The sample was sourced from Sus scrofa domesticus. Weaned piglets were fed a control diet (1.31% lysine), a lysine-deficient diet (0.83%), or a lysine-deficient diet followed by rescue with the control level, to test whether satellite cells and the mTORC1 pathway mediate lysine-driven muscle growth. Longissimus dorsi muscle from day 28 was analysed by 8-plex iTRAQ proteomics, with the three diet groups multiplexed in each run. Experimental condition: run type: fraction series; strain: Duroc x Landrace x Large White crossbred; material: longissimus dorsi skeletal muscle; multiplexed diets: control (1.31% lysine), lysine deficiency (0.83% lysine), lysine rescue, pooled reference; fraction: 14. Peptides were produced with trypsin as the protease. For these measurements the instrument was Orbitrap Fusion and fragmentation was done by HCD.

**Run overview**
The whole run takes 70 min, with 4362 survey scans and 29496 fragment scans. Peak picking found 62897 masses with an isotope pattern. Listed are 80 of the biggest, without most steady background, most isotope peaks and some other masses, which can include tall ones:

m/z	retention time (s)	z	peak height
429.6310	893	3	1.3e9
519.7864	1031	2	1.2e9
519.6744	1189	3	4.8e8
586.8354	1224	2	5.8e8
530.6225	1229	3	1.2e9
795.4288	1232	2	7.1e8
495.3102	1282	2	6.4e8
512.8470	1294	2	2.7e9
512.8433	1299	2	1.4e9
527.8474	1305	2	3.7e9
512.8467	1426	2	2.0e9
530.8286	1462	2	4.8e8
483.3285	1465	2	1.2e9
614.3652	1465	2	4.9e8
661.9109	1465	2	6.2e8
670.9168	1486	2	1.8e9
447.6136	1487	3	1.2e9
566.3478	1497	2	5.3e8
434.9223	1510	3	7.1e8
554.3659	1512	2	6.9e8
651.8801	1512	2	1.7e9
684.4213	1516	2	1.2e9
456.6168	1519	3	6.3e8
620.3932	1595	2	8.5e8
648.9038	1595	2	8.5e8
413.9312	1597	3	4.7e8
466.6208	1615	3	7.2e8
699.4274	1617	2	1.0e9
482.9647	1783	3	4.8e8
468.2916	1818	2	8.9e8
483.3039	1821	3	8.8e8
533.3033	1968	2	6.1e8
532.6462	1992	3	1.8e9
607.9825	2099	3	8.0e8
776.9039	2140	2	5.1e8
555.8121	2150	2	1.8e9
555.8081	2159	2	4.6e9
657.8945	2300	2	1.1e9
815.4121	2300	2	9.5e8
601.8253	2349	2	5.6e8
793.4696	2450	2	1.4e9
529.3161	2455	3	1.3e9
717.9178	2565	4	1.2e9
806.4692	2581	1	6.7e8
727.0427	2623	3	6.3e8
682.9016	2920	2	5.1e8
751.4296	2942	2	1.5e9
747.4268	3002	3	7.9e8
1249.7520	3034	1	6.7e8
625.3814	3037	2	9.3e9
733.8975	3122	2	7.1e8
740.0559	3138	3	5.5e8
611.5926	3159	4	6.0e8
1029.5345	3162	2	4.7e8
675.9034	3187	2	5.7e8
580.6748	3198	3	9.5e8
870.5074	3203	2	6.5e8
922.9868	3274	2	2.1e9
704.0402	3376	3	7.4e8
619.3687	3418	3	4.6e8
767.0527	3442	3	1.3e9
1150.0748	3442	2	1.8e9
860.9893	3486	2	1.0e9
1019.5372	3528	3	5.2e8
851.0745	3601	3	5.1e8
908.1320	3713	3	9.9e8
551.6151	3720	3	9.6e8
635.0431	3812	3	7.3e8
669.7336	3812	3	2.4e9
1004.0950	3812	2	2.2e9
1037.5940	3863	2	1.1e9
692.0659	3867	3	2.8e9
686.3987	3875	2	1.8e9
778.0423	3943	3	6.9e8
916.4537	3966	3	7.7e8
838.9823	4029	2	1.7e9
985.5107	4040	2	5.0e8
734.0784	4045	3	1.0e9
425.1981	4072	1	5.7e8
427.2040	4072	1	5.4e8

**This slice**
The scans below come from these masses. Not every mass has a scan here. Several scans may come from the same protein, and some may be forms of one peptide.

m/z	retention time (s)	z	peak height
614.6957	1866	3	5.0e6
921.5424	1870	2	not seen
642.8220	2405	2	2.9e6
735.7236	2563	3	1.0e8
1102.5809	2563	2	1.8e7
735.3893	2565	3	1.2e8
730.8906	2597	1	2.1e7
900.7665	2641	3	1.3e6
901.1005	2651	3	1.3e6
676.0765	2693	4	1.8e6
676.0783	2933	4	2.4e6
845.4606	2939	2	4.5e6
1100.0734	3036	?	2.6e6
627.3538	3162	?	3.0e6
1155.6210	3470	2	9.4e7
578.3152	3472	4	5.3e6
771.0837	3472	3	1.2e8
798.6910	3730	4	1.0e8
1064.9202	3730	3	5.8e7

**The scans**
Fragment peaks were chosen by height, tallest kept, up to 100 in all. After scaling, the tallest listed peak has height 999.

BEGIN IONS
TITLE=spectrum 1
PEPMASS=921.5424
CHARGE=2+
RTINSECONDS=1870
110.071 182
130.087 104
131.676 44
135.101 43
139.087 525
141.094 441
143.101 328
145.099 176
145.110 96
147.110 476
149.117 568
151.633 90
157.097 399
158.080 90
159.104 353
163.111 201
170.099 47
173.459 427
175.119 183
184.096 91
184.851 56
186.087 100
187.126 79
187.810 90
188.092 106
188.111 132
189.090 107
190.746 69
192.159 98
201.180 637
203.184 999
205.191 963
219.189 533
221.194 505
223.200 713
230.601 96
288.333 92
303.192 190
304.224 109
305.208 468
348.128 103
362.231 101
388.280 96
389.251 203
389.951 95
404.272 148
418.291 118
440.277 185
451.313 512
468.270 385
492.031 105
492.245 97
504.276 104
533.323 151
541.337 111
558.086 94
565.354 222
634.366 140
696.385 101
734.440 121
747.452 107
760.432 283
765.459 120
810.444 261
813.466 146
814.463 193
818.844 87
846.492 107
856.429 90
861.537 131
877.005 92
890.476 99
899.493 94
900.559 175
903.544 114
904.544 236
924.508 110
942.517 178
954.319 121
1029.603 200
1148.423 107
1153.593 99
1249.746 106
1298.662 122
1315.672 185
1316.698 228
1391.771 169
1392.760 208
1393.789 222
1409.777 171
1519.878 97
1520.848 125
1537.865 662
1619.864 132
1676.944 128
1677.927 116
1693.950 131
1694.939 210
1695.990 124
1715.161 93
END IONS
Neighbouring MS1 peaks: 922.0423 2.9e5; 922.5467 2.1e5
Matched peaks: y1 (451.313), intact tag (305.208), b1 (468.270), y2 (565.354), b3 (1029.603), a1 (440.277), y5 (942.517), b2 (900.559), b6 (1391.771), y4 (813.466), y5-H2O (924.508), b6 2+ (696.385)
Suggested sequence: (itraq8)-YK(itraq8)ETFNK(itraq8) (confidence 80%) / other (confidence 20%)

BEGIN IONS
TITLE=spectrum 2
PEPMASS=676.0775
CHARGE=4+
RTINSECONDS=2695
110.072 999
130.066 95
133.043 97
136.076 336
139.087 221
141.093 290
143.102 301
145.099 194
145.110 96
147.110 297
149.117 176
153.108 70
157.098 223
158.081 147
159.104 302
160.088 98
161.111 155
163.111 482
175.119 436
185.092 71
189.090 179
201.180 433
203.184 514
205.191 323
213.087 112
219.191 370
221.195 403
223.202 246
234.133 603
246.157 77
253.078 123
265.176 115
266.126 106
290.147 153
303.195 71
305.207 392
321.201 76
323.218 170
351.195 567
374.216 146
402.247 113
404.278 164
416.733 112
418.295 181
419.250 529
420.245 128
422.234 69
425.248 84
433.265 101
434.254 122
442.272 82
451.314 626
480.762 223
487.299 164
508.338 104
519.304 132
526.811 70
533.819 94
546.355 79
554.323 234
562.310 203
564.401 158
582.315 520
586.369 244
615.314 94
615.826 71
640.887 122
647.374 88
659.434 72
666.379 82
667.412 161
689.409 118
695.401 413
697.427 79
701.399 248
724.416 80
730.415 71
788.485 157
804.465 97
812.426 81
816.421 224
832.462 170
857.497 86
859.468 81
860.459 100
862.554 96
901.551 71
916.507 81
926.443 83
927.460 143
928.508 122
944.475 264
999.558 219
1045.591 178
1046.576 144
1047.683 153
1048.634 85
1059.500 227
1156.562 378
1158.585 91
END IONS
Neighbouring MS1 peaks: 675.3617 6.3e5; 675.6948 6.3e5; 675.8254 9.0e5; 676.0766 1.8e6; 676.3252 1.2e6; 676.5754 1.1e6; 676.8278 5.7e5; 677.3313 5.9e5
Matched peaks: H immonium (110.072), y6 2+ (351.195), b1 (419.250), b2 (582.315), y1 (175.119), b3 (695.401), y10 (1156.562), Y immonium (136.076), y8 (944.475), y6 (701.399), y5 (586.369), a2 (554.323), y9 (1059.500), y7 (816.421), b5 2+ (480.762), b4 (832.462), y4 (487.299), a3 (667.412), y3 (374.216), y8-NH3 (927.460), b4 2+ (416.733), C(cam) immonium (133.043), a4 (804.465), b7-H2O 2+ (615.314), y2 (246.157), b7-NH3 2+ (615.826)
Suggested sequence: (itraq8)-NYLHQWTC(cam)HPDQN(deam)DVIQAR as its M+1 isotope (confidence 90%)

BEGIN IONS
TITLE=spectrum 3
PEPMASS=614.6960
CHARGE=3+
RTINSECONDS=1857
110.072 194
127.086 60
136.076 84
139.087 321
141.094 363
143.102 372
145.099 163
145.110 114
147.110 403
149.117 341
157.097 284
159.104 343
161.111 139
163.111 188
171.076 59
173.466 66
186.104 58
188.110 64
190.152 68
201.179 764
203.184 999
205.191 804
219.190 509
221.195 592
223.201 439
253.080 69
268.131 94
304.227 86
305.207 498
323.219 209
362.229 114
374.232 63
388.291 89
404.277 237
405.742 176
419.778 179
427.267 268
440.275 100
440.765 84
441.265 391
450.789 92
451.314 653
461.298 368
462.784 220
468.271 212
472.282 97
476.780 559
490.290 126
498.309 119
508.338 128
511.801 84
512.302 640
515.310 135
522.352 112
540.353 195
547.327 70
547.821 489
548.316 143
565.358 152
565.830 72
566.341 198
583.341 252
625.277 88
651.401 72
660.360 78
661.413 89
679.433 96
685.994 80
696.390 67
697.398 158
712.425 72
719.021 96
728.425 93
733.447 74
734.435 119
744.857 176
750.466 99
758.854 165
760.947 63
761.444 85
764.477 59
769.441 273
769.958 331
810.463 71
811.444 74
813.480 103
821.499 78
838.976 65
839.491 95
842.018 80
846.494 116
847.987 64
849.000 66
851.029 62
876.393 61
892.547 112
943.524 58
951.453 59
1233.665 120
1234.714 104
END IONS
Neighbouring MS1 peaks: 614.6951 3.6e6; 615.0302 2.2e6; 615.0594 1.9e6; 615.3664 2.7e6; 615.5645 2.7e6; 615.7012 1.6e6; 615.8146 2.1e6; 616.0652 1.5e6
Matched peaks: y1 (451.314), b1 (468.271), y2 (565.358), b3 2+ (515.310), y4 (813.480), a1 (440.275), b2 2+ (450.789), Y immonium (136.076), y3 (712.425), b4 2+ (565.830), b6 2+ (696.390)
Suggested sequence: (itraq8)-YK(itraq8)ETFNK(itraq8) (confidence 90%)

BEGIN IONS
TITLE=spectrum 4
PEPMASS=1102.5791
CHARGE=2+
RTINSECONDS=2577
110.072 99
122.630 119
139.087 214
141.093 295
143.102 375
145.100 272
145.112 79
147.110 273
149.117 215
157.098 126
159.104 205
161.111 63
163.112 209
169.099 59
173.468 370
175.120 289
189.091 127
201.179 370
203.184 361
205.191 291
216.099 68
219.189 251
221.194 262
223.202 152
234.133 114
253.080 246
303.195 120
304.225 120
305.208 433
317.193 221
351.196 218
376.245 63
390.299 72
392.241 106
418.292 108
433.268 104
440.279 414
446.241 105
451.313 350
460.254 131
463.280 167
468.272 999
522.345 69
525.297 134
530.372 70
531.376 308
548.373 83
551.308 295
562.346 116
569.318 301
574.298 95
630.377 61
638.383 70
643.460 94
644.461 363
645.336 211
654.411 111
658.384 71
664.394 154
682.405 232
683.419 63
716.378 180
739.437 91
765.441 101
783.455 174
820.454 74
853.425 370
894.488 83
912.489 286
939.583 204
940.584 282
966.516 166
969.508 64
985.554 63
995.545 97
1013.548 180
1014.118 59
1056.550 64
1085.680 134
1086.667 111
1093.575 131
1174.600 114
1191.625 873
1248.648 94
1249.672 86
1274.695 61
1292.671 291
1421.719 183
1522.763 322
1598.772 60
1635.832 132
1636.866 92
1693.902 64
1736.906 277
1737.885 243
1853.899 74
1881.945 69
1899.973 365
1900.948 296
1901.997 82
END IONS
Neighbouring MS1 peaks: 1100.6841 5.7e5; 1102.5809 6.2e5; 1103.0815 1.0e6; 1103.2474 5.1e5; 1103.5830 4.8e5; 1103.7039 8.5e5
Matched peaks: b1 (468.272), y11 (1191.625), a1 (440.279), y8 (853.425), y14 (1522.763), b2 (569.318), b2-H2O (551.308), y12 (1292.671), y1 (175.120), b5 (912.489), y16 (1736.906), b3 (682.405), y3 (317.193), y6 (645.336), y13 (1421.719), y7 (716.378), b6 (1013.548), b4 (783.455), y9 (966.516), b3-H2O (664.394), y15 (1635.832), precursor-H2O 2+ (1093.575), y11-NH3 (1174.600), a3 (654.411), y4 (446.241), b4-H2O (765.441), H immonium (110.072), b6-H2O (995.545), y5 (574.298), b5-H2O (894.488), a6 (985.554)
Suggested sequence: (itraq8)-YTLTETPQLHAAQEAAR (confidence 99%)

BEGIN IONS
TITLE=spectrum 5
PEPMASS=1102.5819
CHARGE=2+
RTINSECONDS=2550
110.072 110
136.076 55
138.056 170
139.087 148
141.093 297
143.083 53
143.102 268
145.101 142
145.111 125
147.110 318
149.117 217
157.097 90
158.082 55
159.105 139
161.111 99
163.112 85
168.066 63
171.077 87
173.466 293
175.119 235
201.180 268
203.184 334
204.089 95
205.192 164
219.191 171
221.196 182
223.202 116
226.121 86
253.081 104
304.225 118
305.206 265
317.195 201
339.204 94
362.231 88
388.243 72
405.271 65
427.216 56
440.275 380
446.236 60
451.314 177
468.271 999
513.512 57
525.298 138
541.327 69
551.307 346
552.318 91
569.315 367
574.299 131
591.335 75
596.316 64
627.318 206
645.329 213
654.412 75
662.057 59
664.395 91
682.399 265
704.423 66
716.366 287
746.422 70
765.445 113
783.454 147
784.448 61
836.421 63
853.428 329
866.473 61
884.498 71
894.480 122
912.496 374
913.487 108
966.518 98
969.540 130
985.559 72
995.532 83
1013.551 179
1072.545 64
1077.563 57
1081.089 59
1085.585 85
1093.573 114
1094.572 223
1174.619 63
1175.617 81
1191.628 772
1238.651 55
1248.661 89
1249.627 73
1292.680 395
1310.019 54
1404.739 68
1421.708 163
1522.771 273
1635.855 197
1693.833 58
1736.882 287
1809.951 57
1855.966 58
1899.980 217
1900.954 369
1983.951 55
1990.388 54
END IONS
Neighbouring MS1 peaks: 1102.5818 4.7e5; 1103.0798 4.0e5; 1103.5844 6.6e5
Same precursor as scan 4 and at about the same time. Recurring here: that scan's y8, y9, y11, y12, y13, y14, y15 and y16.
Matched peaks: b1 (468.271), y11 (1191.628), y12 (1292.680), a1 (440.275), b5 (912.496), b2 (569.315), b2-H2O (551.307), y8 (853.428), y16 (1736.882), y7 (716.366), y14 (1522.771), b3 (682.399), y1 (175.119), y10 (1094.572), y6 (645.329), y6-H2O (627.318), y3 (317.195), y15 (1635.855), b6 (1013.551), y13 (1421.708), b4 (783.454), y5 (574.299), b5-H2O (894.480), precursor-H2O 2+ (1093.573), b4-H2O (765.445), H immonium (110.072), y9 (966.518), int. PQL (339.204), b3-H2O (664.395), int. PQ (226.121), b6-H2O (995.532), y11-NH3 isotope (1175.617), a3 (654.412), a6 (985.559), a5 (884.498), a2 (541.327), y11 2+ (596.316), y11-NH3 (1174.619), y4 (446.236), y10-NH3 (1077.563), y8 2+ (427.216), b8 (1238.651), Y immonium (136.076), int. AA (143.083)
Suggested sequence: (itraq8)-YTLTETPQLHAAQEAAR (confidence 99%)

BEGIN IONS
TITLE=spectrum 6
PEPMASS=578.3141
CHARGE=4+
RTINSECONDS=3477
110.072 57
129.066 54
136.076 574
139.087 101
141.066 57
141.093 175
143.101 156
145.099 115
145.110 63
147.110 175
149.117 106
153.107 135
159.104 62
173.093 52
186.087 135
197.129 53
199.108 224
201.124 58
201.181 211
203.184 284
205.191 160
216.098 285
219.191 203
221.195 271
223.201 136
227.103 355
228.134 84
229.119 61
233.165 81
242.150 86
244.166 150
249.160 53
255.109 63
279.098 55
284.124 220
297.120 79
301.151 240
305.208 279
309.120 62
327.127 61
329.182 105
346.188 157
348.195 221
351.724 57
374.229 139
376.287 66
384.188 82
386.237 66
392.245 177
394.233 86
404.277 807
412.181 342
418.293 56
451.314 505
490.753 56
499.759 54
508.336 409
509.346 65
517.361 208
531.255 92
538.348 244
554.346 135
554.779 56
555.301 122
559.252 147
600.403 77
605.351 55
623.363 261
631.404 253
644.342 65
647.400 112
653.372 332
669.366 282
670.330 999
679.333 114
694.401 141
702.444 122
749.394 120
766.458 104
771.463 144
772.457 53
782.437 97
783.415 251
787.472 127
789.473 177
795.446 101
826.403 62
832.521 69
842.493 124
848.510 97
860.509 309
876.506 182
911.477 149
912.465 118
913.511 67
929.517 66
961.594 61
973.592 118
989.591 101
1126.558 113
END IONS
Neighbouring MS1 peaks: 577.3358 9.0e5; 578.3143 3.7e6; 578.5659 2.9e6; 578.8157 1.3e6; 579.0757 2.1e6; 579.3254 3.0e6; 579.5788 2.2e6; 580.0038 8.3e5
Matched peaks: b3 (670.330), Y immonium (136.076), y1 (451.314), y2 (508.336), y3 (623.363), b4 (783.415), b1 (392.245), b5 (911.477), y4 (694.401), b2 (555.301), b7 (1126.558), int. LQS (329.182), y5 (795.446), y3-H2O (605.351)
Suggested sequence: (itraq8)-SYDLQSQILYTADGK(itraq8) (confidence 99%)

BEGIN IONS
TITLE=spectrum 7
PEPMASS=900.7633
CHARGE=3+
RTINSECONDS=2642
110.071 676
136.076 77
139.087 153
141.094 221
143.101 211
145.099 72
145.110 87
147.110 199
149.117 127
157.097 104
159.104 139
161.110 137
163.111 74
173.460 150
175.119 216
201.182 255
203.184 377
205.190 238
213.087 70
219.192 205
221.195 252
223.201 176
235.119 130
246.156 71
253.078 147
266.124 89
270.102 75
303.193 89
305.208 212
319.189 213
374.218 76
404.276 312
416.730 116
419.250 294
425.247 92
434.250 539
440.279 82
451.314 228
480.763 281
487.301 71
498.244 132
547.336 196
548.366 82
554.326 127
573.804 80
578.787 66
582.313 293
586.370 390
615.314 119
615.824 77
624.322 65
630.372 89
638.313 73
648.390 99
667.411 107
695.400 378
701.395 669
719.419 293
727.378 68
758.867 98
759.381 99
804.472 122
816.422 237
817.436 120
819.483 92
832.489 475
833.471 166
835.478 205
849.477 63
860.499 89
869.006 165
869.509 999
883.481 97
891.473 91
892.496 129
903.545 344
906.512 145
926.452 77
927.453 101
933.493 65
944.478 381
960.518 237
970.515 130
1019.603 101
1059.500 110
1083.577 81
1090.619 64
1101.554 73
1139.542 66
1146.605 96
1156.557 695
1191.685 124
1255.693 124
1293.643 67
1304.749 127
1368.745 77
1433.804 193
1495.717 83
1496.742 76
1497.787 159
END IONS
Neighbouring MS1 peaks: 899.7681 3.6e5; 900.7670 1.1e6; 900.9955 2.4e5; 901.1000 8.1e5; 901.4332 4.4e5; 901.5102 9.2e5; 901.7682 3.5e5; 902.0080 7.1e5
Matched peaks: y10 (1156.557), H immonium (110.071), y6 (701.395), y5 (586.370), y8 (944.478), b3 (695.400), b1 (419.250), b2 (582.313), b5 2+ (480.763), y7 (816.422), b5 (960.518), y1 (175.119), a2 (554.326), b7-H2O 2+ (615.314), b4 2+ (416.730), y9 (1059.500), a3 (667.411), y8-NH3 (927.453), b6 (1146.605), b6 2+ (573.804), Y immonium (136.076), b7-NH3 2+ (615.824), y8-H2O (926.452), y3 (374.218), y11-H2O 2+ (638.313), y4 (487.301), y2 (246.156), y11 (1293.643), y10 2+ (578.787), y10-NH3 (1139.542), b7 2+ (624.322)
Suggested sequence: (itraq8)-NYLHQWTC(cam)HPDQN(deam)DVIQAR (confidence 99%)

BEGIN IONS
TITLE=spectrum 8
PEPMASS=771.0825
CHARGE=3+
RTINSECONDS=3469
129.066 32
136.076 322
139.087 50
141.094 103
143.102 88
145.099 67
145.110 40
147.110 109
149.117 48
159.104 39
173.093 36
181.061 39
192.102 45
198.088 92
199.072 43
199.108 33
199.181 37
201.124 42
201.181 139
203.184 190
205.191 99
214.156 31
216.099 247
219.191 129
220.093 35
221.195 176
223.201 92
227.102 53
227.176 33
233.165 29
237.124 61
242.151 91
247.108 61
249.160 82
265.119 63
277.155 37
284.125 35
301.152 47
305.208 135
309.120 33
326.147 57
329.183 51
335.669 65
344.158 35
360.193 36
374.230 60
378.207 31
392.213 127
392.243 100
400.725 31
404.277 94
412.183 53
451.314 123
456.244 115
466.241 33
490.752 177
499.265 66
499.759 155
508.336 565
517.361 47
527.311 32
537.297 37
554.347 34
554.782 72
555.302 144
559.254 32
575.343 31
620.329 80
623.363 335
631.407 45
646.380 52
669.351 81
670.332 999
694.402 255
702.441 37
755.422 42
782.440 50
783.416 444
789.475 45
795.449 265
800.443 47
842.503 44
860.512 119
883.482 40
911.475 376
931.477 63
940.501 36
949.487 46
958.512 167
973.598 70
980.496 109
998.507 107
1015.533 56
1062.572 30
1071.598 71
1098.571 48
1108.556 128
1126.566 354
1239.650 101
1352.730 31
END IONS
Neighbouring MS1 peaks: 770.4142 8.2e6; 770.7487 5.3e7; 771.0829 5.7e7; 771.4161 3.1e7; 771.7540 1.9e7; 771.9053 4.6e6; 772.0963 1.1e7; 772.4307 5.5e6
Matched peaks: b3 (670.332), y2 (508.336), b4 (783.416), b5 (911.475), b7 (1126.566), y3 (623.363), Y immonium (136.076), y5 (795.449), y4 (694.402), int. QS (216.099), y6 (958.512), b2 (555.302), b7-H2O (1108.556), y1 (451.314), b6-H2O (980.496), b6 (998.507), b8 (1239.650), b1 (392.243), int. QS-H2O (198.088), int. LQ (242.151), int. LY-CO (249.160), y7 (1071.598), int. YT (265.119), int. YT-H2O (247.108), int. YT-CO (237.124), int. QSQ-H2O (326.147), int. LQS (329.183), a7 (1098.571), a4 (755.422), a5 (883.482), int. LY (277.155), int. IL-CO (199.181), b2-H2O (537.297), int. TA (173.093), y6-H2O (940.501), int. QSQ (344.158), int. IL (227.176), a2 (527.311), b9 (1352.730), int. LQ-CO (214.156)
Suggested sequence: (itraq8)-SYDLQSQILYTADGK(itraq8) as its M+1 isotope (confidence 99%)

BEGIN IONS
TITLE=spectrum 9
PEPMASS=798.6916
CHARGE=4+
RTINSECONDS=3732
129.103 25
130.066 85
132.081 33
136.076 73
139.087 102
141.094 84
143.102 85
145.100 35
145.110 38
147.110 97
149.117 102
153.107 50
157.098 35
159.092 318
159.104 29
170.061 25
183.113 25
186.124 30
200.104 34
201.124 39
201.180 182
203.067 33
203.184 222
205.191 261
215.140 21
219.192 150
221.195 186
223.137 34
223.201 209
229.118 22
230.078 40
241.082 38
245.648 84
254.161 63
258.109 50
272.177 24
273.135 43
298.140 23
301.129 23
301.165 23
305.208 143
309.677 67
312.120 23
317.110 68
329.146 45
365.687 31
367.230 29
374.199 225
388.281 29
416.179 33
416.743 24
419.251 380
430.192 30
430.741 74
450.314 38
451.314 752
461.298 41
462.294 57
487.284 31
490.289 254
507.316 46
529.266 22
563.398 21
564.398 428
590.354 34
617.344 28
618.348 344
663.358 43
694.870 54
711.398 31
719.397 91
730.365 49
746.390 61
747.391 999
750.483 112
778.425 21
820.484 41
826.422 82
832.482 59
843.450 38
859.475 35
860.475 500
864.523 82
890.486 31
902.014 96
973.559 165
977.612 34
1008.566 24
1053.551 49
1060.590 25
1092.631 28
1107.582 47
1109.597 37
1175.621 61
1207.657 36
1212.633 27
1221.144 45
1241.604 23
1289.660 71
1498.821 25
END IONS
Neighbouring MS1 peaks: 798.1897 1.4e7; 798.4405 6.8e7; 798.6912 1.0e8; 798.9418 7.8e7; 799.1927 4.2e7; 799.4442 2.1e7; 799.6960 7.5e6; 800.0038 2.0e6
Matched peaks: b4 (747.391), y1 (451.314), b5 (860.475), y2 (564.398), b1 (419.251), b3 (618.348), W immonium (159.092), b2 (490.289), b6 (973.559), y3 (750.483), y9 2+ (902.014), a4 (719.397), y4 (864.523), int. YK(itraq8)DD (826.422), Y immonium (136.076), b9 (1289.660), int. SDN (317.110), b8 (1175.621), a5 (832.482), a2 (462.294), int. QE (258.109), b4-NH3 (730.365), b14 2+ (1107.582), int. AQE (329.146), b16 2+ (1221.144), int. K(itraq8)DD (663.358), int. NW-CO (273.135), y8 2+ (820.484), int. DN (230.078), int. LS (201.124), b5-NH3 (843.450), y13 2+ (1109.597), y7 (1207.657), int. AQ (200.104), y5 (977.612), a3 (590.354), int. SDNV (416.179), int. SD (203.067), int. YK(itraq8)D (711.398), int. LSDN (430.192), y3-NH3 2+ (367.230), y6 (1092.631), b16-NH3 2+ (1212.633), int. LS-H2O (183.113), b7 (1060.590), y11 2+ (1008.566), int. NW (301.129), int. DL (229.118)
Suggested sequence: (itraq8)-NAQEILSDNVYK(itraq8)DDLNWLK(itraq8) as its M+1 isotope (confidence 99%)

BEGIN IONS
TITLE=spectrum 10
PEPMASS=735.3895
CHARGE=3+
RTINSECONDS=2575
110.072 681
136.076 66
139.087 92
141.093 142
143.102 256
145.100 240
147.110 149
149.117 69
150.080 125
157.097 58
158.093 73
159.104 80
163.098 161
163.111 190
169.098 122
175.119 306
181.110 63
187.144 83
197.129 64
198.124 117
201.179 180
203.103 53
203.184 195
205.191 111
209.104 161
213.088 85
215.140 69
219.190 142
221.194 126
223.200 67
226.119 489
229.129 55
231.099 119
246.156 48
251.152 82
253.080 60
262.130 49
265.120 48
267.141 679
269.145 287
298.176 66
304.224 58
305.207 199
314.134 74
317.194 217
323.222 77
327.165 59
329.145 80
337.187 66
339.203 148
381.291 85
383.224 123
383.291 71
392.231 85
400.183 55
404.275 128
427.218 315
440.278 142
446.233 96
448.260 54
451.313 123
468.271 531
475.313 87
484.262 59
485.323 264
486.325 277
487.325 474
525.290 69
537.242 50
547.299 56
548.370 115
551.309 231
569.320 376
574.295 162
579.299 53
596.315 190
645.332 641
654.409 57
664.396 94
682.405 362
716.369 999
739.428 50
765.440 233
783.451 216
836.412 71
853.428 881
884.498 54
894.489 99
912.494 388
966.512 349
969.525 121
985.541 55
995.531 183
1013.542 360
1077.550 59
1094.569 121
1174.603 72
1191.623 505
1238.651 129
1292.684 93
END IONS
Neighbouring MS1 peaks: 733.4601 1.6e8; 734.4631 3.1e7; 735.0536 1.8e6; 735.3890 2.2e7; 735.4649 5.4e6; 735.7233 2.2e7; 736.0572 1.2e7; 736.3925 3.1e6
The same neutral mass as scan 5, in a different charge state and at about the same time. The peaks in common include that scan's y7, y8, y8 2+, y9, y10, y11, y11 2+ and y12.
Matched peaks: y7 (716.369), y8 (853.428), H immonium (110.072), y6 (645.332), b1 (468.271), y11 (1191.623), int. PQ (226.119), b5 (912.494), b2 (569.320), b3 (682.405), b6 (1013.542), y9 (966.512), y8 2+ (427.218), y1 (175.119), b4-H2O (765.440), b2-H2O (551.309), y3 (317.194), b4 (783.451), y11 2+ (596.315), b6-H2O (995.531), y5 (574.295), int. HA (209.104), int. PQL (339.203), a1 (440.278), b8 (1238.651), y10 (1094.569), int. TE (231.099), int. PQ-CO (198.124), b5-H2O (894.489), y4 (446.233), b3-H2O (664.396), y12 (1292.684), int. TE-H2O (213.088), int. TL-CO (187.144), int. LH (251.152), int. AQE (329.145), y1-NH3 (158.093), y11-NH3 (1174.603), int. TL (215.140), Y immonium (136.076), int. TL-H2O (197.129), int. HA-CO (181.110), y10-NH3 (1077.550), int. TPQ (327.165), a3 (654.409), int. PQLHA (547.299), int. AAQE (400.183), y2-NH3 (229.129), a5 (884.498), int. TE-CO (203.103), y2 (246.156)
Suggested sequence: (itraq8)-YTLTETPQLHAAQEAAR (confidence 99%)

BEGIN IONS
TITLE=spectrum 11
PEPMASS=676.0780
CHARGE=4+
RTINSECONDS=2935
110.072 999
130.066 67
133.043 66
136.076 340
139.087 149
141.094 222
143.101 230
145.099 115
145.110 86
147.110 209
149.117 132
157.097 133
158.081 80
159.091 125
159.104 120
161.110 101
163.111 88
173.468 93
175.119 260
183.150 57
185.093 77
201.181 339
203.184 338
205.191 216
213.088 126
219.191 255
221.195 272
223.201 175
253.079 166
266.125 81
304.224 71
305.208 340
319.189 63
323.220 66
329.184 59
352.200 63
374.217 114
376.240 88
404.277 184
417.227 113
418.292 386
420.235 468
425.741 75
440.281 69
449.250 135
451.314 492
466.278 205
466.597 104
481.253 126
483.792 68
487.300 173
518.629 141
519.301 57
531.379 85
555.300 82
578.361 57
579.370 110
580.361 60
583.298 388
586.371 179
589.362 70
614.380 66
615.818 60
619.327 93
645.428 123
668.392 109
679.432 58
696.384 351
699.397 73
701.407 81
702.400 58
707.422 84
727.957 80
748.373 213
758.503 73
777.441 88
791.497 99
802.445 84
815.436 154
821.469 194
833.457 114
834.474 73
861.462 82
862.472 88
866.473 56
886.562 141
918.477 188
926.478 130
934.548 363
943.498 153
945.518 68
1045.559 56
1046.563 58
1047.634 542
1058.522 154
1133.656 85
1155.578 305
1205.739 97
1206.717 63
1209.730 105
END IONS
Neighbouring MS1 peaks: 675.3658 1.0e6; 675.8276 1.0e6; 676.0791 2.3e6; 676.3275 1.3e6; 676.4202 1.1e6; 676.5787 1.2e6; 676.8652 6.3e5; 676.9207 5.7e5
Matched peaks: H immonium (110.072), b1 (420.235), b2 (583.298), b3 (696.384), Y immonium (136.076), y10 (1155.578), y1 (175.119), y5 (586.371), y4 (487.300), y7 (815.436), y9 (1058.522), y8 (943.498), y8-NH3 (926.478), b5 2+ (481.253), W immonium (159.091), b4 (833.457), y3 (374.217), b4 2+ (417.227), a3 (668.392), a2 (555.300), y6 (701.407), C(cam) immonium (133.043), b7-H2O 2+ (615.818)
Suggested sequence: (itraq8)-N(deam)YLHQWTC(cam)HPDQNDVIQAR as its M+1 isotope (confidence 90%)

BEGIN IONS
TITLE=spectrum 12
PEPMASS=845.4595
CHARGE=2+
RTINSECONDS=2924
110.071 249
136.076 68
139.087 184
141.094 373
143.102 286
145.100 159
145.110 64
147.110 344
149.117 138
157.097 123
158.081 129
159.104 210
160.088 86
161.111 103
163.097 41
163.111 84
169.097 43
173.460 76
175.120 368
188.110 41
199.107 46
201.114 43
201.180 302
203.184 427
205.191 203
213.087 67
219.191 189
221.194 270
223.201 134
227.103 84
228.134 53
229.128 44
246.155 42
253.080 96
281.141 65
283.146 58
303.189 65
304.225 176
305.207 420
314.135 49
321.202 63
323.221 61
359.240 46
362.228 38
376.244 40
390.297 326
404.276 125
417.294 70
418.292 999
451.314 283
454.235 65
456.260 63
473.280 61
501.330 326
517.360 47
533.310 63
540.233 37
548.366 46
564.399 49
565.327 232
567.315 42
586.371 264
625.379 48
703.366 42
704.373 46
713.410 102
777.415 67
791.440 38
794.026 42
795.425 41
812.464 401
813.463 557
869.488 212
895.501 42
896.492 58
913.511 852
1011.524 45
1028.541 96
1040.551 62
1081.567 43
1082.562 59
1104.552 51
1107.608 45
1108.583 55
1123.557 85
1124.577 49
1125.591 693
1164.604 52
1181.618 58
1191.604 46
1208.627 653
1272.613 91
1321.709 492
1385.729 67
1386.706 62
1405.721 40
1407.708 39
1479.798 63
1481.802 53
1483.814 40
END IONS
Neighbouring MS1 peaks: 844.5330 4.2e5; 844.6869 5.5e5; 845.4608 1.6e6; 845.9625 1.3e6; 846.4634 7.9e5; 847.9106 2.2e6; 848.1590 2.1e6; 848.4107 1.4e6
Matched peaks: b1 (418.292), y8 (913.511), y10 (1125.591), y11-CH4SO (1208.627), precursor-CH4SO 2+ (813.463), y7 (812.464), y1 (175.120), a1 (390.297), y5 (586.371), b2 (565.327), b4-CH4SO (713.410), y9 (1028.541), y11 (1272.613), b4 (777.415), y4-NH3 (456.260), b7-CH4SO (1040.551), y4 (473.280), y8-NH3 (896.492), y10-NH3 (1108.583), b7 (1104.552), int. PDT (314.135), y3 (359.240), y9-NH3 (1011.524), y2-NH3 (229.128), int. PEINL (567.315), y8-H2O (895.501), y2 (246.155), y7-NH3 (795.425), int. PDTPE (540.233)
Suggested sequence: (itraq8)-IM(ox)PDTPEINLAR (confidence 99%)

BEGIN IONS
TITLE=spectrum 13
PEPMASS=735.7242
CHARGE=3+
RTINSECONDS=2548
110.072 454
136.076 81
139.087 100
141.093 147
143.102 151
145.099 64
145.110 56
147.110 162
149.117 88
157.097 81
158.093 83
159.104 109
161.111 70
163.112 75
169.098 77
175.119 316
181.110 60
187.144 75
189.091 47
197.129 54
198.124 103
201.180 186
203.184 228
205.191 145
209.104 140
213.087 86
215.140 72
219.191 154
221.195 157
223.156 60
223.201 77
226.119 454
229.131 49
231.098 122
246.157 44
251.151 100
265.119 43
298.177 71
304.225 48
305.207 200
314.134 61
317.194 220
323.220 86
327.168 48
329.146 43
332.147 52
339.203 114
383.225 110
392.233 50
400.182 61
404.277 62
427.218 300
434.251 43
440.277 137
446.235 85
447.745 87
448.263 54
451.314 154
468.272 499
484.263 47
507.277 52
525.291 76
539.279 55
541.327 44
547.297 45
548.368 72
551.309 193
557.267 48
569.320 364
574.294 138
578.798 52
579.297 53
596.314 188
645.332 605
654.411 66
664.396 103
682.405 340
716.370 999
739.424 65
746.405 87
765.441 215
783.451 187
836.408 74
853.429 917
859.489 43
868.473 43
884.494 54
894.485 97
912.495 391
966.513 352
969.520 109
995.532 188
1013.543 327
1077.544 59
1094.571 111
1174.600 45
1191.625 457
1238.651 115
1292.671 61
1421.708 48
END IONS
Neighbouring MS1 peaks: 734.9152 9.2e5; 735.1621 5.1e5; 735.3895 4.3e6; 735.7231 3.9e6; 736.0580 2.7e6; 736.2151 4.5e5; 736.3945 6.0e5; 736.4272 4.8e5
Matched peaks: y7 (716.370), y8 (853.429), y6 (645.332), b1 (468.272), y11 (1191.625), H immonium (110.072), int. PQ (226.119), b5 (912.495), b2 (569.320), y9 (966.513), b3 (682.405), b6 (1013.543), y1 (175.119), y8 2+ (427.218), y3 (317.194), b4-H2O (765.441), b2-H2O (551.309), b6-H2O (995.532), y11 2+ (596.314), b4 (783.451), int. HA (209.104), y5 (574.294), a1 (440.277), int. TE (231.098), b8 (1238.651), int. PQL (339.203), y10 (1094.571), b3-H2O (664.396), int. PQ-CO (198.124), int. LH (251.151), b5-H2O (894.485), int. TE-H2O (213.087), y4 (446.235), y1-NH3 (158.093), Y immonium (136.076), int. TL-CO (187.144), y8-NH3 (836.408), int. TL (215.140), a3 (654.411), int. AAQE (400.182), int. TET-H2O (314.134), y12 (1292.671), int. LH-CO (223.156), int. HA-CO (181.110), y10-NH3 (1077.544), y10-NH3 2+ (539.279), int. TL-H2O (197.129), int. TET (332.147), y2-NH3 (229.131), int. TPQ (327.168), y13 (1421.708), y5-NH3 (557.267), int. PQLHA (547.297), y11-NH3 (1174.600), y2 (246.157), a2 (541.327), int. AQE (329.146)
Suggested sequence: (itraq8)-YTLTETPQLHAAQEAAR as its M+1 isotope (confidence 99%)

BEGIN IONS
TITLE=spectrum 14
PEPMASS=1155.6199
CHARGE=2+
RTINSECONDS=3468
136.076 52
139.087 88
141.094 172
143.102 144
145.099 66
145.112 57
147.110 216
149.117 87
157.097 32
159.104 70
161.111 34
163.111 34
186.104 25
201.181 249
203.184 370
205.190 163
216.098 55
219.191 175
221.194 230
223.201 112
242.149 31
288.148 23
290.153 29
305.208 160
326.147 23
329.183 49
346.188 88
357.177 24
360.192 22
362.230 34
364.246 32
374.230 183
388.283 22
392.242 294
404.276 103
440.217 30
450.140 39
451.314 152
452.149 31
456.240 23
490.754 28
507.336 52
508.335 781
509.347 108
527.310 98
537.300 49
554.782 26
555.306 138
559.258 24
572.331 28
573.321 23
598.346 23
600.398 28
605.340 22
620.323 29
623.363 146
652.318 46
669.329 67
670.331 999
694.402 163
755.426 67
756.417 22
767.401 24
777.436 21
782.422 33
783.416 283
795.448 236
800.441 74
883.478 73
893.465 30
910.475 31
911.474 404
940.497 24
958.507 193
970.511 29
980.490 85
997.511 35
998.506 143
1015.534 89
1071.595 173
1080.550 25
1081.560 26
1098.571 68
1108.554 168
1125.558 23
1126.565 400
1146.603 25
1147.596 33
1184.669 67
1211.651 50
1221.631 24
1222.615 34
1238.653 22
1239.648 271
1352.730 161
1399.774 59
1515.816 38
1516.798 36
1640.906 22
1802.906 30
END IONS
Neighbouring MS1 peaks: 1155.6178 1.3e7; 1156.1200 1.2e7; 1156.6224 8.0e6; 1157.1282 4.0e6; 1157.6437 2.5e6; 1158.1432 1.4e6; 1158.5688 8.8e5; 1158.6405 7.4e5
The same neutral mass as scan 6, in a different charge state and at about the same time. Shared peaks include scan 6's b4, b5, b7, y1, y2, y3, y4 and y5.
Matched peaks: b3 (670.331), y2 (508.335), b5 (911.474), b7 (1126.565), b1 (392.242), b4 (783.416), b8 (1239.648), y5 (795.448), y6 (958.507), y7 (1071.595), b7-H2O (1108.554), y4 (694.402), b9 (1352.730), y1 (451.314), y3 (623.363), b6 (998.506), b2 (555.306), a2 (527.310), b6-H2O (980.490), a5 (883.478), a7 (1098.571), a4 (755.426), y8 (1184.669), y10 (1399.774), int. QS (216.098), Y immonium (136.076), a8 (1211.651), int. LQS (329.183), b2-H2O (537.300), b3-H2O (652.318), b8-NH3 (1222.615), a1 (364.246), int. LQ (242.149), b5-H2O (893.465), b13 (1802.906), a6 (970.511), precursor-H2O 2+ (1146.603), y6-H2O (940.497), b8-H2O (1221.631), int. DLQ (357.177), y12 (1640.906), y5-H2O (777.436)
Suggested sequence: (itraq8)-SYDLQSQILYTADGK(itraq8) (confidence 99%)

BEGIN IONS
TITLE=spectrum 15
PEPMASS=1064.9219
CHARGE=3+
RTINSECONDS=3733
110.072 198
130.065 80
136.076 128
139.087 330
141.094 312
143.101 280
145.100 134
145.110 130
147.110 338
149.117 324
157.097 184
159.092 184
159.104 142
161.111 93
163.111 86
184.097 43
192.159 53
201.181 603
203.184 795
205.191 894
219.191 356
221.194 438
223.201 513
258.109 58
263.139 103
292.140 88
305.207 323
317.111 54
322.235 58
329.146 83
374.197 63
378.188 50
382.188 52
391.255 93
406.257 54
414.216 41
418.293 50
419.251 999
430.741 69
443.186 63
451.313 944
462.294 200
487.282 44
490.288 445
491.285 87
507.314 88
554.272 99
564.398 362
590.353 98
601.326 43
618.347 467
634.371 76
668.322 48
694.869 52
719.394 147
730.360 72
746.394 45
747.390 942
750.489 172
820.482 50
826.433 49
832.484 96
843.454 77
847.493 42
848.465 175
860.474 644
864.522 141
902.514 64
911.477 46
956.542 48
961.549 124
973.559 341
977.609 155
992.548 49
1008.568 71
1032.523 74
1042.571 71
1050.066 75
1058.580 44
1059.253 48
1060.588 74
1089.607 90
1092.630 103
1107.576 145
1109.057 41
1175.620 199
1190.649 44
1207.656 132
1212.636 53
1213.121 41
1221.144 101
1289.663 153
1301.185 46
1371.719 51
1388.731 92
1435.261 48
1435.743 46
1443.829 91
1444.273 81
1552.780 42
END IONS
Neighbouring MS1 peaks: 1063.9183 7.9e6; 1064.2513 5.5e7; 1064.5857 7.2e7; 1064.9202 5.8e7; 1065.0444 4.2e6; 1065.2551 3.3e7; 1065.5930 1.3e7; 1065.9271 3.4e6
Matched peaks: b1 (419.251), y1 (451.313), b4 (747.390), b5 (860.474), b3 (618.347), b2 (490.288), y2 (564.398), b6 (973.559), a2 (462.294), b8 (1175.620), W immonium (159.092), y3 (750.489), y5 (977.609), b9 (1289.663), a4 (719.394), b14 2+ (1107.576), y4 (864.522), y7 (1207.656), Y immonium (136.076), y6 (1092.630), int. VY (263.139), b16 2+ (1221.144), a3 (590.353), a5 (832.484), a1 (391.255), b10 (1388.731), int. AQE (329.146), b5-NH3 (843.454), b13 2+ (1050.066), b7 (1060.588), b4-NH3 (730.360), y11 2+ (1008.568), b7-H2O (1042.571), int. QE (258.109), b16-NH3 2+ (1212.636), b10-NH3 (1371.719), y8 2+ (820.482), b12 2+ (992.548), b6-NH3 (956.542), precursor-NH3 3+ (1058.580), y7-NH3 (1190.649), b3-NH3 (601.326), y4-NH3 (847.493)
Suggested sequence: (itraq8)-NAQEILSDNVYK(itraq8)DDLNWLK(itraq8) as its M+2 isotope (confidence 99%)

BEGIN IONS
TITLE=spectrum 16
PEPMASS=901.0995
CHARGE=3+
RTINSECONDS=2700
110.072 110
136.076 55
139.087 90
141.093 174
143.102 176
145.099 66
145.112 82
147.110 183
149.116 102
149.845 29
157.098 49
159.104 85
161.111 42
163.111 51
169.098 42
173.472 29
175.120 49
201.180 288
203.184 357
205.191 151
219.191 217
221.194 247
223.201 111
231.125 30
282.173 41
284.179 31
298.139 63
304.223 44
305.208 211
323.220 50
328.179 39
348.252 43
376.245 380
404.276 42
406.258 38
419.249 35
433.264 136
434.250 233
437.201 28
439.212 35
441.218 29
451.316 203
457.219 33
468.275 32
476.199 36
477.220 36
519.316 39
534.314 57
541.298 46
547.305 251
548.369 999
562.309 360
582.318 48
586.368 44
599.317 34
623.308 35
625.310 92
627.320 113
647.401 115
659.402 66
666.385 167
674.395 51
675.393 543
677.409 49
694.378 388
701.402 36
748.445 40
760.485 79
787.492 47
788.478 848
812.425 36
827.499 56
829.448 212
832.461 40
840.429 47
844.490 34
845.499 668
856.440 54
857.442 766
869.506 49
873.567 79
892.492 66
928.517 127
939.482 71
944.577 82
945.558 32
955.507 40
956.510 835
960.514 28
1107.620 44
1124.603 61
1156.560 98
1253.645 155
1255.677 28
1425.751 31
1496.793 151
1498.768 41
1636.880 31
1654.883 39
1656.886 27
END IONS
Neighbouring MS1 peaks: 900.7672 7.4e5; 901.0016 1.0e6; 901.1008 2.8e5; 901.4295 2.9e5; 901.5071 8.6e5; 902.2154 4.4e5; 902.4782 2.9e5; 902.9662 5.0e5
Matched peaks: none made
Suggested sequence: no confident match

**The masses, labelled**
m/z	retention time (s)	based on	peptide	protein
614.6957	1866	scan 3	(itraq8)-YK(itraq8)ETFNK(itraq8)	SH3 domain-containing protein (A0A8D1MNM1)
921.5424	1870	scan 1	(itraq8)-YK(itraq8)ETFNK(itraq8) (uncertain)	SH3 domain-containing protein (A0A8D1MNM1), if the peptide is right
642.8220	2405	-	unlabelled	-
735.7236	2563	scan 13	(itraq8)-YTLTETPQLHAAQEAAR as its M+1 isotope	SH3 domain-containing protein (A0A8D1MNM1)
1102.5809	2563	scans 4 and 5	(itraq8)-YTLTETPQLHAAQEAAR	SH3 domain-containing protein (A0A8D1MNM1)
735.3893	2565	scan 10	(itraq8)-YTLTETPQLHAAQEAAR	SH3 domain-containing protein (A0A8D1MNM1)
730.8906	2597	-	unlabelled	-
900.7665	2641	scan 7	(itraq8)-NYLHQWTC(cam)HPDQN(deam)DVIQAR	SH3 domain-containing protein (A0A8D1MNM1)
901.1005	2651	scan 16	unlabelled	-
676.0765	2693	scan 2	(itraq8)-NYLHQWTC(cam)HPDQN(deam)DVIQAR as its M+1 isotope	SH3 domain-containing protein (A0A8D1MNM1)
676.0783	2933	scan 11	(itraq8)-N(deam)YLHQWTC(cam)HPDQNDVIQAR as its M+1 isotope	SH3 domain-containing protein (A0A8D1MNM1)
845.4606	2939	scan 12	(itraq8)-IM(ox)PDTPEINLAR	SH3 domain-containing protein (A0A8D1MNM1)
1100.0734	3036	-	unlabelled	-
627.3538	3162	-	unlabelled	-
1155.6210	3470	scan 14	(itraq8)-SYDLQSQILYTADGK(itraq8)	SH3 domain-containing protein (A0A8D1MNM1)
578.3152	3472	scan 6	(itraq8)-SYDLQSQILYTADGK(itraq8)	SH3 domain-containing protein (A0A8D1MNM1)
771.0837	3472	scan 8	(itraq8)-SYDLQSQILYTADGK(itraq8) as its M+1 isotope	SH3 domain-containing protein (A0A8D1MNM1)
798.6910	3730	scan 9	(itraq8)-NAQEILSDNVYK(itraq8)DDLNWLK(itraq8) as its M+1 isotope	SH3 domain-containing protein (A0A8D1MNM1)
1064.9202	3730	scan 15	(itraq8)-NAQEILSDNVYK(itraq8)DDLNWLK(itraq8) as its M+2 isotope	SH3 domain-containing protein (A0A8D1MNM1)

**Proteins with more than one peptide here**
- Scans 2, 3, 4, 5, 6, 7, 8, 9, 10, 11, 12, 13, 14 and 15: 6 peptides of SH3 domain-containing protein (A0A8D1MNM1). These scans cover residues 3946-3957, 4186-4202, 4320-4338, 4419-4425, 4585-4603 and 4621-4635 of its 6666 residues. Scan 1 may belong here too.